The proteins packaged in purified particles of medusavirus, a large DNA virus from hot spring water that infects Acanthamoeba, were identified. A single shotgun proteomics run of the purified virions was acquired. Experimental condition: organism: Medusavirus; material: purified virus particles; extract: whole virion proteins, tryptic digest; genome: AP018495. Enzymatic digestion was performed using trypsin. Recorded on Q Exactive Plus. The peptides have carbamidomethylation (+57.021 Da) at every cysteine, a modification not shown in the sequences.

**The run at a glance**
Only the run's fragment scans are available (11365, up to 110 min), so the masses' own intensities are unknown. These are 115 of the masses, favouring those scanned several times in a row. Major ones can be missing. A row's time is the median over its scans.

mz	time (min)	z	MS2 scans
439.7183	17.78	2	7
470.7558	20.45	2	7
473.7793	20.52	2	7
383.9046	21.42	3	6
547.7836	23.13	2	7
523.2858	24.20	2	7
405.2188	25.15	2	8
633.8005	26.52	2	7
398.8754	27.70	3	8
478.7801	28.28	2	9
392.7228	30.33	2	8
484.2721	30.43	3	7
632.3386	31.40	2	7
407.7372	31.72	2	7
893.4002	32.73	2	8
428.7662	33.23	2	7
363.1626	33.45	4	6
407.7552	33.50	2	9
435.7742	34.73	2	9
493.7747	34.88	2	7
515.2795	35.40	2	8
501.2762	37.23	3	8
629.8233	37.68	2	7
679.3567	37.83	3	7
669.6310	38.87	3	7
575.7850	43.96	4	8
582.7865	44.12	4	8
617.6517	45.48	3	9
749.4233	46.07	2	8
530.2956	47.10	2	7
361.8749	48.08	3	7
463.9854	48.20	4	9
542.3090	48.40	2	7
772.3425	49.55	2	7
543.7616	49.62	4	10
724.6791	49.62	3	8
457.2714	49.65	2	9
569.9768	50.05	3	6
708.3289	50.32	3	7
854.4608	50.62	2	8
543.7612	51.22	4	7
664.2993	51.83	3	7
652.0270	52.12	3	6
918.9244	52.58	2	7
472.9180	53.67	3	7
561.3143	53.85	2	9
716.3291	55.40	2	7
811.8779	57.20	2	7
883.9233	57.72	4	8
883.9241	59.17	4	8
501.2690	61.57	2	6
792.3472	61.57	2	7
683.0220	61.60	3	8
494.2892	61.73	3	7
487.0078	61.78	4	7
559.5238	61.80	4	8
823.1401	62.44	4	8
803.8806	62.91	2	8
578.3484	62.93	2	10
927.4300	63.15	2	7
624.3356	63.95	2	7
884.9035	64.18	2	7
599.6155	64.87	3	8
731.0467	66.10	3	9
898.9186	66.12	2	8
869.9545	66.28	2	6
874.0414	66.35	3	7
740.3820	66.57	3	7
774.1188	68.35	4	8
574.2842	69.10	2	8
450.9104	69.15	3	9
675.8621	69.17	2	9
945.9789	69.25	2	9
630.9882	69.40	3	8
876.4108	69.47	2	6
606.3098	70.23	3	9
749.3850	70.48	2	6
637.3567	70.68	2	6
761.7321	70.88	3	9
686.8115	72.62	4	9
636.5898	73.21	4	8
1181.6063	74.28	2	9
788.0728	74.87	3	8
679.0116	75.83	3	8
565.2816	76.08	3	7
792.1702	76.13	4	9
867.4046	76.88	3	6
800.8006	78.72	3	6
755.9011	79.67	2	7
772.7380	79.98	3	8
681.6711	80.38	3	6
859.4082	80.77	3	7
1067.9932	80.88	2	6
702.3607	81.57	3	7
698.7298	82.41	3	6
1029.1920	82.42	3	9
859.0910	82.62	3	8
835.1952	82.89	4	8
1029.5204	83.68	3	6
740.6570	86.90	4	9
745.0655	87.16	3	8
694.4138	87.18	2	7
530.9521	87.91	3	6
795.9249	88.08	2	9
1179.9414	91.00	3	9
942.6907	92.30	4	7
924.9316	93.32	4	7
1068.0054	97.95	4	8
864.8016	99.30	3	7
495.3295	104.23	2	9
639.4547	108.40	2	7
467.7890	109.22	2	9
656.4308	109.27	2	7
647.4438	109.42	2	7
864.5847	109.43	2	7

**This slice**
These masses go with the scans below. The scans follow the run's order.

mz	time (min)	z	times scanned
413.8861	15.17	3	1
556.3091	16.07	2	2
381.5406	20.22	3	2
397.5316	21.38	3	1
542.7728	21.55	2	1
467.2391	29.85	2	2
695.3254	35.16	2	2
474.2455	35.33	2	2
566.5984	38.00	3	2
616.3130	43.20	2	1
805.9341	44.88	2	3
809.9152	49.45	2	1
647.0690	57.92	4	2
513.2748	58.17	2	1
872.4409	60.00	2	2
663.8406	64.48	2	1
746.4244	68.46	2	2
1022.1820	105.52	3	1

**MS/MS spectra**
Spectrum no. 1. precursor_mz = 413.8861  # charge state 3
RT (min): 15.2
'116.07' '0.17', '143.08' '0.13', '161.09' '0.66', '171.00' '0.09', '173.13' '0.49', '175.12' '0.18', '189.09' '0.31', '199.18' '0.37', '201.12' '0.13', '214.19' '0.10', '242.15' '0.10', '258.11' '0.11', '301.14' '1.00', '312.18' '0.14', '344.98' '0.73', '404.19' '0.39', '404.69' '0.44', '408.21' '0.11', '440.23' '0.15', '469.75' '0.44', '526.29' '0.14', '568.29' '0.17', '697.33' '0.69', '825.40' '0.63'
Explained peaks: y1 +R 175.12 | y2 +H 312.18 | y3 +Q 440.23 | y4 +Q 568.29 | y5 +E 697.33 | y6 +Q 825.40 | y7++ +I 469.75 | y8++ +I 526.29 | b2 +TS 189.09 | y6-H2O++ 404.19 | y6-NH3++ 404.69 | a2 161.09 | parent-NH3+++ 408.21 | internal SI-CO 173.13 | internal SI 201.12 | internal IQ 242.15 | internal QE 258.11
First choice: TSIIQEQQHR (confident)

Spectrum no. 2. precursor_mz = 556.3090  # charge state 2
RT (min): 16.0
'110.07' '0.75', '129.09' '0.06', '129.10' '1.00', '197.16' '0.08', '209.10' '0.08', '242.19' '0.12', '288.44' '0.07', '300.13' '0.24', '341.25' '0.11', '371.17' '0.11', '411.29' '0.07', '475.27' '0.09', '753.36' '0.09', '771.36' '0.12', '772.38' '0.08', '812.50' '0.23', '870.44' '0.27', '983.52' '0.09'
Explained peaks: y3 +HSG 300.13 | y4 +A 371.17 | y8 771.36 | y9 +V 870.44 | y10 +L 983.52 | b2 +KL 242.19 | b3 +V 341.25 | b8 812.50 | b9++ +H 475.27 | y8-H2O 753.36 | internal AH 209.10 | immonium H 110.07
First choice: KLVTEAVAHSG (confident)

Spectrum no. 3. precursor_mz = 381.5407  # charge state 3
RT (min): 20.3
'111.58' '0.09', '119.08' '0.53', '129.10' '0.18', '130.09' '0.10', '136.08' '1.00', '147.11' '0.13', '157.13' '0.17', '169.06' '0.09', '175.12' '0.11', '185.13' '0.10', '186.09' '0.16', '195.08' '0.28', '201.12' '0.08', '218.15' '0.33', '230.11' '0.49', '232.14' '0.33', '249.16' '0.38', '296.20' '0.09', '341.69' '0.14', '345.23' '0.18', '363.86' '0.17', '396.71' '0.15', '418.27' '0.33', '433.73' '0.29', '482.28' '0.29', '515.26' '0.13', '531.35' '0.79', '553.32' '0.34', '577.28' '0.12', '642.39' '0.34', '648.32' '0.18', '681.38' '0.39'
Explained peaks: y1 +R 175.12 | y2 +G 232.14 | y3 +I 345.23 | y4 +H 482.28 | y5 +A 553.32 | y6 +Q 681.38 | y8++ +GQ 433.73 | y9++ +Y 515.26 | y7-NH3++ 396.71 | a2 249.16 | internal GQ 186.09 | immonium Y 136.08
First choice: LYGQQAHIGR (confident)

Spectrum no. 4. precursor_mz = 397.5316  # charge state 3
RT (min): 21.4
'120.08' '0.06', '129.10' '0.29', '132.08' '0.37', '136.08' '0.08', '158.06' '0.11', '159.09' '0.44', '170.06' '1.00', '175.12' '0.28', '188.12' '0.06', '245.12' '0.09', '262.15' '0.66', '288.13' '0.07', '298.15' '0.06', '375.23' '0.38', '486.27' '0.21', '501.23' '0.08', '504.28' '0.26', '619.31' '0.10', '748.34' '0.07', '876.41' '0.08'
Explained peaks: y1 +R 175.12 | y2 +S 262.15 | y3 +L 375.23 | y3++ 188.12 | y4 +E 504.28 | y5 +D 619.31 | y6 +E 748.34 | y7 +Q 876.41 | y2-NH3 245.12 | y4-H2O 486.27 | b2-NH3 298.15 | internal KQED 501.23 | immonium W 159.09
First choice: WKQEDELSR (confident)

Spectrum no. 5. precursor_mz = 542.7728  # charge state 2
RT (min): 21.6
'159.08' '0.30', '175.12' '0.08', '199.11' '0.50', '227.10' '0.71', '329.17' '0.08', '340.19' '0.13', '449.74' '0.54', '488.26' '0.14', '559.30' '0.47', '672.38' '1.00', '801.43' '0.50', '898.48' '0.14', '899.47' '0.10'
Explained peaks: y1 +R 175.12 | y4 +NQA 488.26 | y5 +A 559.30 | y6 +L 672.38 | y7 +E 801.43 | y8 +P 898.48 | y8++ 449.74 | a2 159.08 | internal PE-CO 199.11 | internal PE 227.10 | internal PEL 340.19
First choice: DAPELANQAR (confident)

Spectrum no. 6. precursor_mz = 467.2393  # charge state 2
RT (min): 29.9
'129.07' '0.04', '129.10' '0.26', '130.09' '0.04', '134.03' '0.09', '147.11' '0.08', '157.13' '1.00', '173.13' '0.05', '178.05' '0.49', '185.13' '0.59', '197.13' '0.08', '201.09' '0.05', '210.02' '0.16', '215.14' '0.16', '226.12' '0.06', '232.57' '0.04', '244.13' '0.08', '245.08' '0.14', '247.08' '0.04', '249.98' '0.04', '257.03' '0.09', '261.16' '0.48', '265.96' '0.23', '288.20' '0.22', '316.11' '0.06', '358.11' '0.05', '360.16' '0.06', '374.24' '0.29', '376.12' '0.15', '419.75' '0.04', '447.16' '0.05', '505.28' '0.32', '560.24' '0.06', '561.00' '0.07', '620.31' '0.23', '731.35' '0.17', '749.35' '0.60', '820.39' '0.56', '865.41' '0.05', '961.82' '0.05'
Explained peaks: y1 +K 147.11 | y2 +N 261.16 | y3 +L 374.24 | y4 +M 505.28 | y5 +D 620.31 | y6 +E 749.35 | y7 +A 820.39 | b2 +LA 185.13 | b5 +EDM 560.24 | y1-H2O 129.10 | y1-NH3 130.09 | y2-NH3 244.13 | y6-H2O 731.35 | a2 157.13 | internal AE 201.09 | internal ED 245.08 | internal DM 247.08 | internal AED 316.11 | internal EDM-H2O 358.11 | internal DML 360.16 | internal EDM 376.12 | internal AEDM 447.16
First choice: LAEDMLNK (confident)

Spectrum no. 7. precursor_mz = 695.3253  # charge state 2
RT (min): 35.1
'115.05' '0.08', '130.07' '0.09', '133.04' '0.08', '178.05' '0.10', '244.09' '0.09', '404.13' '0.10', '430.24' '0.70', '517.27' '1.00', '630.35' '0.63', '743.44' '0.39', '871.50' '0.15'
Explained peaks: y4 430.24 | y5 +S 517.27 | y6 +L 630.35 | y7 +L 743.44 | y8 +Q 871.50 | b2 +GG 115.05 | b3 +E 244.09 | internal DCQ 404.13 | immonium C(cam) 133.04
First choice: GGEDCQLLSPGTR (confident)

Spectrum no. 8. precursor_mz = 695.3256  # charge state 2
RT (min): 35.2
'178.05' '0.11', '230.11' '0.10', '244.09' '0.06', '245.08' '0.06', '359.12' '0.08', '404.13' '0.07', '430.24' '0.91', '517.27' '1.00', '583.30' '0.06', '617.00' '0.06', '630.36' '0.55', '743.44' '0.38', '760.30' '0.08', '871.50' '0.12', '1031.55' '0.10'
Same precursor as scan 7 and at about the same time. Shared peaks include that scan's b3, y4, y5, y6, y7 and y8.
Explained peaks: y4 430.24 | y5 +S 517.27 | y6 +L 630.36 | y7 +L 743.44 | y8 +Q 871.50 | y9 +C 1031.55 | b3 +GGE 244.09 | b4 +D 359.12 | b7 +CQL 760.30 | internal ED 245.08 | internal DCQ 404.13
First choice: GGEDCQLLSPGTR (confident)

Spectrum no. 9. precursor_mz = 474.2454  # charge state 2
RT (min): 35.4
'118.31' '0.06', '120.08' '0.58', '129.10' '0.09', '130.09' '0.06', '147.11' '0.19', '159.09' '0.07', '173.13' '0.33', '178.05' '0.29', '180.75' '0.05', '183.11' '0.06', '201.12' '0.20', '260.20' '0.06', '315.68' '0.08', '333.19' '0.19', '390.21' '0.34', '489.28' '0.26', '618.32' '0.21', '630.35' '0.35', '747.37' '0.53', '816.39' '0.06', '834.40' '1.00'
Explained peaks: y1 +K 147.11 | y2 +W 333.19 | y3 +G 390.21 | y4 +V 489.28 | y5 +E 618.32 | y6 +E 747.37 | y7 +S 834.40 | b2 +LS 201.12 | y1-H2O 129.10 | y1-NH3 130.09 | y7-H2O 816.39 | b2-H2O 183.11 | a2 173.13 | immonium W 159.09
First choice: LSEEVGWK (confident)

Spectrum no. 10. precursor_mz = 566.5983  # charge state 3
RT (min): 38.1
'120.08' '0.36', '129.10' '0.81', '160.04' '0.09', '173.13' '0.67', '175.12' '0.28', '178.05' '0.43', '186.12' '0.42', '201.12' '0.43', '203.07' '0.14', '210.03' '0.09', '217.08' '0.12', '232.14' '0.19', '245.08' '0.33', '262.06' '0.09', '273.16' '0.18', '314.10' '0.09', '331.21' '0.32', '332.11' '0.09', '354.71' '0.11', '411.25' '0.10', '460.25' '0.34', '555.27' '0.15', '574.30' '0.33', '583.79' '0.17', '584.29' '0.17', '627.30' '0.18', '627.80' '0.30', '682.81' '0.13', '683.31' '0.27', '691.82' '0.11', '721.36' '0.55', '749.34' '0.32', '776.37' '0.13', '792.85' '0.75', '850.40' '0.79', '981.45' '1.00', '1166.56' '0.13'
Explained peaks: y1 +R 175.12 | y2 +G 232.14 | y3 +V 331.21 | y4 +E 460.25 | y5 +N 574.30 | y6 +F 721.36 | y7 +E 850.40 | y8 +M 981.45 | y9++ +K 555.27 | y10 +G 1166.56 | y10++ 583.79 | y11++ +S 627.30 | y12++ +E 691.82 | y13++ +D 749.34 | y14++ +S 792.85 | b2 +LS 201.12 | y12-H2O++ 682.81 | y12-NH3++ 683.31 | a2 173.13 | internal GK 186.12 | internal SD 203.07 | internal ES 217.08 | internal DE 245.08 | internal SGK 273.16 | internal SDE-H2O 314.10 | internal SDE 332.11 | immonium F 120.08 | y10++ isotope 584.29
First choice: LSDESGKMEFNEVGR (confident)

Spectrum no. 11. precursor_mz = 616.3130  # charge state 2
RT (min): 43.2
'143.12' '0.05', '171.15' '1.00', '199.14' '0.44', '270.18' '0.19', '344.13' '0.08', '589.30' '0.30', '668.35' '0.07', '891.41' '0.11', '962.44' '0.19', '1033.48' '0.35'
Explained peaks: y5 589.30 | y8 +GMN 891.41 | y9 +A 962.44 | y10 +A 1033.48 | b2 +VV 199.14 | b3 +A 270.18 | a2 171.15 | internal PMD 344.13
First choice: VVAAGMNPMDVK (probable)

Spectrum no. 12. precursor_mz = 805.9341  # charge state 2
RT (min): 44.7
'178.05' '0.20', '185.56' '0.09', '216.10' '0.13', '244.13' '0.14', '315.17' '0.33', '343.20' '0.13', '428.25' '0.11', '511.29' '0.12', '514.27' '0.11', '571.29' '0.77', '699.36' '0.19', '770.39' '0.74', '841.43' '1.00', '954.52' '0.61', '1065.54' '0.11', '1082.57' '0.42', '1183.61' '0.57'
Explained peaks: y4 514.27 | y5 +G 571.29 | y6 +Q 699.36 | y7 +A 770.39 | y8 +A 841.43 | y9 +L 954.52 | y10 +Q 1082.57 | y11 +T 1183.61 | b3 +VSG 244.13 | b4 +A 315.17 | b5 +L 428.25 | y10-NH3 1065.54 | b6-H2O 511.29 | internal SGA 216.10 | internal LTQ 343.20
First choice: VSGALTQLAAQGPQNR (confident)

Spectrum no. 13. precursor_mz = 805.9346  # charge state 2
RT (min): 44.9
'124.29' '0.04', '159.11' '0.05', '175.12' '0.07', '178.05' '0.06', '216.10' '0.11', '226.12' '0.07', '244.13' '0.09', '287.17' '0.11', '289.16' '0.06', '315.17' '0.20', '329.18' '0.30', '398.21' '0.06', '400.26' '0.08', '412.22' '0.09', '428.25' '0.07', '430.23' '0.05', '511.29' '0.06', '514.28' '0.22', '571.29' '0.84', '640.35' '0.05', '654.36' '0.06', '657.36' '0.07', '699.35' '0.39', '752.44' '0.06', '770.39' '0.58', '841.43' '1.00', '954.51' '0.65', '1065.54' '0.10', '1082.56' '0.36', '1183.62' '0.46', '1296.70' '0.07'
Same precursor as scan 12 and at about the same time. Recurring here: that scan's y4, y5, y6, y7, y8, y9, y10 and y11.
Explained peaks: y1 +R 175.12 | y2 +N 289.16 | y4 +PQ 514.28 | y5 +G 571.29 | y6 +Q 699.35 | y7 +A 770.39 | y8 +A 841.43 | y9 +L 954.51 | y10 +Q 1082.56 | y11 +T 1183.62 | y12 +L 1296.70 | b3 +VSG 244.13 | b4 +A 315.17 | b5 +L 428.25 | b7 +TQ 657.36 | y10-NH3 1065.54 | y12-NH3++ 640.35 | b3-H2O 226.12 | b6-H2O 511.29 | b8-H2O 752.44 | a2 159.11 | a4 287.17 | a5 400.26 | internal SGA 216.10 | internal SGAL 329.18
First choice: VSGALTQLAAQGPQNR (confident)

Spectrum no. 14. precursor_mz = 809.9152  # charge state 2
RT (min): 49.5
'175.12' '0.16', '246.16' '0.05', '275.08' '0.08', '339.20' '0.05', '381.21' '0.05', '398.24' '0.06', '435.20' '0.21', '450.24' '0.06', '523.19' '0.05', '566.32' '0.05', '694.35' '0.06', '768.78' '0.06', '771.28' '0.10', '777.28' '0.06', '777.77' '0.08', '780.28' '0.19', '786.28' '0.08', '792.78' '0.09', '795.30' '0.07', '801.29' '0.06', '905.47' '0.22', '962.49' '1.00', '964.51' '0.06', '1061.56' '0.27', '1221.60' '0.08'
Explained peaks: y1 +R 175.12 | y2 +A 246.16 | y9 905.47 | y10 +G 962.49 | y11 +V 1061.56 | y12 +C 1221.60 | b4 398.24 | b4-NH3 381.21 | internal NC 275.08
First choice: LGLNCVGGTSATEIAR (probable)

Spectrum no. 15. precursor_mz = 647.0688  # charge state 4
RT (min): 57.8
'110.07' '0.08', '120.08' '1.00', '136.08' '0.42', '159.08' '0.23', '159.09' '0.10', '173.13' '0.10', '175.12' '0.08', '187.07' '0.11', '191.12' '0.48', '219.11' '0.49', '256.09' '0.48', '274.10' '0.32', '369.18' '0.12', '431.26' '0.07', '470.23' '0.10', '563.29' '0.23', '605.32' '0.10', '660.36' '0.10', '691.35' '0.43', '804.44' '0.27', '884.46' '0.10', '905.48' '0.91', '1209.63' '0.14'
Explained peaks: y4 431.26 | y6 +TQ 660.36 | y8 +SH 884.46 | y11 +PDI 1209.63 | y11++ 605.32 | b2 +FA 219.11 | a2 191.12 | internal SA 159.08 | immonium H 110.07 | immonium F 120.08 | immonium Y 136.08 | immonium W 159.09
First choice: FAIWGNHSATQYPDISHTQINGK (possible)

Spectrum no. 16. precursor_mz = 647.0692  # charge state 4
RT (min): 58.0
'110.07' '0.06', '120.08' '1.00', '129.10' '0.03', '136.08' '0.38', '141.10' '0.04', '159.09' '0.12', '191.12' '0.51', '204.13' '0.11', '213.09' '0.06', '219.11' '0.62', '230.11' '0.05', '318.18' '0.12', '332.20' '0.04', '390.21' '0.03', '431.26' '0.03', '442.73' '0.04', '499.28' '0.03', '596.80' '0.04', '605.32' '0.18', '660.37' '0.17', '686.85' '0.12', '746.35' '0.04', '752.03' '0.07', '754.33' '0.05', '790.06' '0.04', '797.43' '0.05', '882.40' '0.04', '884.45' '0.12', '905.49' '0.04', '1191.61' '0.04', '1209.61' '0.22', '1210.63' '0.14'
Explained peaks: y2 +GK 204.13 | y3 +N 318.18 | y4 +I 431.26 | y6 +TQ 660.37 | y7 +H 797.43 | y8 +S 884.45 | y8++ 442.73 | y9++ +I 499.28 | y11 +PD 1209.61 | y11++ 605.32 | y12++ +Y 686.85 | y20+++ 752.03 | b2 +FA 219.11 | b3 +I 332.20 | y1-H2O 129.10 | y7-H2O++ 390.21 | y11-H2O 1191.61 | y11-NH3++ 596.80 | a2 191.12 | internal PD 213.09 | internal TQ 230.11 | immonium H 110.07 | immonium F 120.08 | immonium Y 136.08 | immonium W 159.09
First choice: FAIWGNHSATQYPDISHTQINGK (confident)

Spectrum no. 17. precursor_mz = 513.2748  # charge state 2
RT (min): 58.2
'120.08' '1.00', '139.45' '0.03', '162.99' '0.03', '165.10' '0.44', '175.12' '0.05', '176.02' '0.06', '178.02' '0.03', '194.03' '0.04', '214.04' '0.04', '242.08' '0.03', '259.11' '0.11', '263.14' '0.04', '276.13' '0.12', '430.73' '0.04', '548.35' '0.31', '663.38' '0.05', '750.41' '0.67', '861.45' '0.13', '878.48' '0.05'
Explained peaks: y1 +R 175.12 | y4 +LFL 548.35 | y5 +D 663.38 | y6 +S 750.41 | y7 +Q 878.48 | b2 +FQ 276.13 | y7-NH3 861.45 | y7-H2O++ 430.73 | b2-NH3 259.11 | immonium F 120.08
First choice: FQSDLFLR (confident)

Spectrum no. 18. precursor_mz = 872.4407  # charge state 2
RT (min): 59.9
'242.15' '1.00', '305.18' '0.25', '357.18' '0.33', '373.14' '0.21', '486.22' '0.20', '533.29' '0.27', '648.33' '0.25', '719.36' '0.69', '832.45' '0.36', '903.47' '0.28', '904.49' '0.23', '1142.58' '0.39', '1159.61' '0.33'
Explained peaks: y3 +ASK 305.18 | y5 +EV 533.29 | y6 +D 648.33 | y7 +A 719.36 | y8 +L 832.45 | y9 +A 903.47 | y11 +QQ 1159.61 | b2 +IQ 242.15 | b3 +D 357.18 | b4 +E 486.22 | y11-NH3 1142.58 | internal QDE 373.14
First choice: IQDEVQQALADEVASK (confident)

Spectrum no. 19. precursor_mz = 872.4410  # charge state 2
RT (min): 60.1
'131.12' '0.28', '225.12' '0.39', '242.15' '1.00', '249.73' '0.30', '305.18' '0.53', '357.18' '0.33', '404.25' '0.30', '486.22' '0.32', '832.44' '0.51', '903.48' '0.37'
Same precursor as scan 18 and at about the same time. Shared peaks include that scan's b2, b3, b4, y3, y8 and y9.
Explained peaks: y3 +ASK 305.18 | y4 +V 404.25 | y8 832.44 | y9 +A 903.48 | b2 +IQ 242.15 | b3 +D 357.18 | b4 +E 486.22 | b2-NH3 225.12
First choice: IQDEVQQALADEVASK (probable)

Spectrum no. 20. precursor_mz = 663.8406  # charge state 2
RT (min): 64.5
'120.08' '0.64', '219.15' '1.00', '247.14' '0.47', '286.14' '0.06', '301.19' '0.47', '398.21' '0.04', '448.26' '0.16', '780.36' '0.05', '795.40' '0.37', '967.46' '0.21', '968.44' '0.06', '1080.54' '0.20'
Explained peaks: y3 +PGK 301.19 | y4 +F 448.26 | y7 +PSY 795.40 | y7++ 398.21 | y9 +GD 967.46 | y10 +I 1080.54 | b2 +FV 247.14 | a2 219.15 | internal IGD 286.14 | immonium F 120.08
First choice: FVIGDPSYFPGK (probable)

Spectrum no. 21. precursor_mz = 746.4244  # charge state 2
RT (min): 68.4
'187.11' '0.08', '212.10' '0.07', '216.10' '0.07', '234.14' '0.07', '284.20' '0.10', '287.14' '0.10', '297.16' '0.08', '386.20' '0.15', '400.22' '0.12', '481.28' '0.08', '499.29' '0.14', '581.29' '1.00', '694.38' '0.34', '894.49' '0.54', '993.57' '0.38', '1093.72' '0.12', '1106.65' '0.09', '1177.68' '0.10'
Explained peaks: y2 +SK 234.14 | y5 +PSY 581.29 | y6 +L 694.38 | y8 +SL 894.49 | y9 +V 993.57 | y10 +L 1106.65 | y11 +A 1177.68 | b2 +VS 187.11 | b4 +QA 386.20 | b5 +L 499.29 | b3-H2O 297.16 | b5-H2O 481.28 | internal ALV 284.20 | internal SQA 287.14 | internal SQAL 400.22
First choice: VSQALVSLLPSYSK (confident)

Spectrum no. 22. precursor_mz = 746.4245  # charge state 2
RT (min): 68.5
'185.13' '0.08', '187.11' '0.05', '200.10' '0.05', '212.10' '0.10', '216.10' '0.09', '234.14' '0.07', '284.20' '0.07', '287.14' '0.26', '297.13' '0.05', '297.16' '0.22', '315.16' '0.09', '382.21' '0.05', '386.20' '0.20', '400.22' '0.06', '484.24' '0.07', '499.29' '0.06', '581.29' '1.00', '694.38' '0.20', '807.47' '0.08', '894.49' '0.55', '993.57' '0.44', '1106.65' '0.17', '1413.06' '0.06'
Same precursor as scan 21 and at about the same time. Shared peaks include scan 21's b4, b5, y2, y5, y6, y8, y9 and y10.
Explained peaks: y2 +SK 234.14 | y4 +SY 484.24 | y5 +P 581.29 | y6 +L 694.38 | y7 +L 807.47 | y8 +S 894.49 | y9 +V 993.57 | y10 +L 1106.65 | b2 +VS 187.11 | b3 +Q 315.16 | b4 +A 386.20 | b5 +L 499.29 | b3-H2O 297.16 | internal AL 185.13 | internal QA 200.10 | internal SQ 216.10 | internal ALV 284.20 | internal SQA 287.14 | internal SQAL 400.22
First choice: VSQALVSLLPSYSK (confident)

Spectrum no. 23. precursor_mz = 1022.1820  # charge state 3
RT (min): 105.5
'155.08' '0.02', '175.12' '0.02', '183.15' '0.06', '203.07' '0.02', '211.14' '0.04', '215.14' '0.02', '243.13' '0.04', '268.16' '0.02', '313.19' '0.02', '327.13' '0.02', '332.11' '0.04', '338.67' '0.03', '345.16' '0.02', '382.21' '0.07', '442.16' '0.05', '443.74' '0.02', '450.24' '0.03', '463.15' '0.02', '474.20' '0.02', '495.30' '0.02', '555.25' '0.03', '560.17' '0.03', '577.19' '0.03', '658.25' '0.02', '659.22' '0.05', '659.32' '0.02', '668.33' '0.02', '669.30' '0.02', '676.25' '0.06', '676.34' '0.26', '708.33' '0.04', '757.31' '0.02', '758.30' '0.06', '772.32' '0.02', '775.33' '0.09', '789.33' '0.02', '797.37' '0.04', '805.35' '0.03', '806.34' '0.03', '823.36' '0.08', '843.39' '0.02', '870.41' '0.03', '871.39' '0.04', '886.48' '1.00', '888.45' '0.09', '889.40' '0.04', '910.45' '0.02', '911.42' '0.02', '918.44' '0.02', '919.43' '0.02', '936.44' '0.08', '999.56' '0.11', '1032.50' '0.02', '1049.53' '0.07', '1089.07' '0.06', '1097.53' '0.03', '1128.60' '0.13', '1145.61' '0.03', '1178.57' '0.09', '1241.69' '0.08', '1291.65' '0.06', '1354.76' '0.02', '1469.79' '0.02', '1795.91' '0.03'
Explained peaks: y1 +R 175.12 | y3 +QF 450.24 | y5 +PE 676.34 | y5++ 338.67 | y7 +PI 886.48 | y7++ 443.74 | y8 +I 999.56 | y9 +E 1128.60 | y10 +I 1241.69 | y11 +I 1354.76 | y12 +D 1469.79 | y15 +PND 1795.91 | y19++ 1089.07 | y20++ +L 1145.61 | b2 +SD 203.07 | b3 +E 332.11 | b4 +M 463.15 | b5 +N 577.19 | b6 +V 676.25 | b7 +V 775.33 | y5-NH3 659.32 | b5-NH3 560.17 | b6-H2O 658.25 | b7-H2O 757.31 | b7-NH3 758.30 | b8-H2O 870.41 | b8-NH3 871.39 | internal PG 155.08 | internal LP-CO 183.15 | internal LP 211.14 | internal IE-CO 215.14 | internal IE 243.13 | internal LPG 268.16 | internal NVV 313.19 | internal PND 327.13 | internal MNV 345.16 | internal PGLN 382.21 | internal PNDD 442.16 | internal EMNV 474.20 | internal PNDDII 668.33
First choice: SDEMNVVLPGLNPNDDIIEIPIPEQFR (confident)

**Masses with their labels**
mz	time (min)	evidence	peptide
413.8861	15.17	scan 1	TSIIQEQQHR
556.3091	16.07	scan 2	KLVTEAVAHSG
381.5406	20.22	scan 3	LYGQQAHIGR
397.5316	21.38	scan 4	WKQEDELSR
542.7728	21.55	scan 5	DAPELANQAR
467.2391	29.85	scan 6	LAEDMLNK
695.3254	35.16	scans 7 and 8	GGEDCQLLSPGTR
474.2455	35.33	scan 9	LSEEVGWK
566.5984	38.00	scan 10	LSDESGKMEFNEVGR
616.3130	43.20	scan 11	VVAAGMNPMDVK
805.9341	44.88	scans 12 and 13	VSGALTQLAAQGPQNR
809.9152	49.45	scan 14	LGLNCVGGTSATEIAR
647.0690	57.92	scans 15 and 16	FAIWGNHSATQYPDISHTQINGK
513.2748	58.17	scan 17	FQSDLFLR
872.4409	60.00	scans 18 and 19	IQDEVQQALADEVASK
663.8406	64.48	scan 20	FVIGDPSYFPGK
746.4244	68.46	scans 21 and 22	VSQALVSLLPSYSK
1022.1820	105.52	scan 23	SDEMNVVLPGLNPNDDIIEIPIPEQFR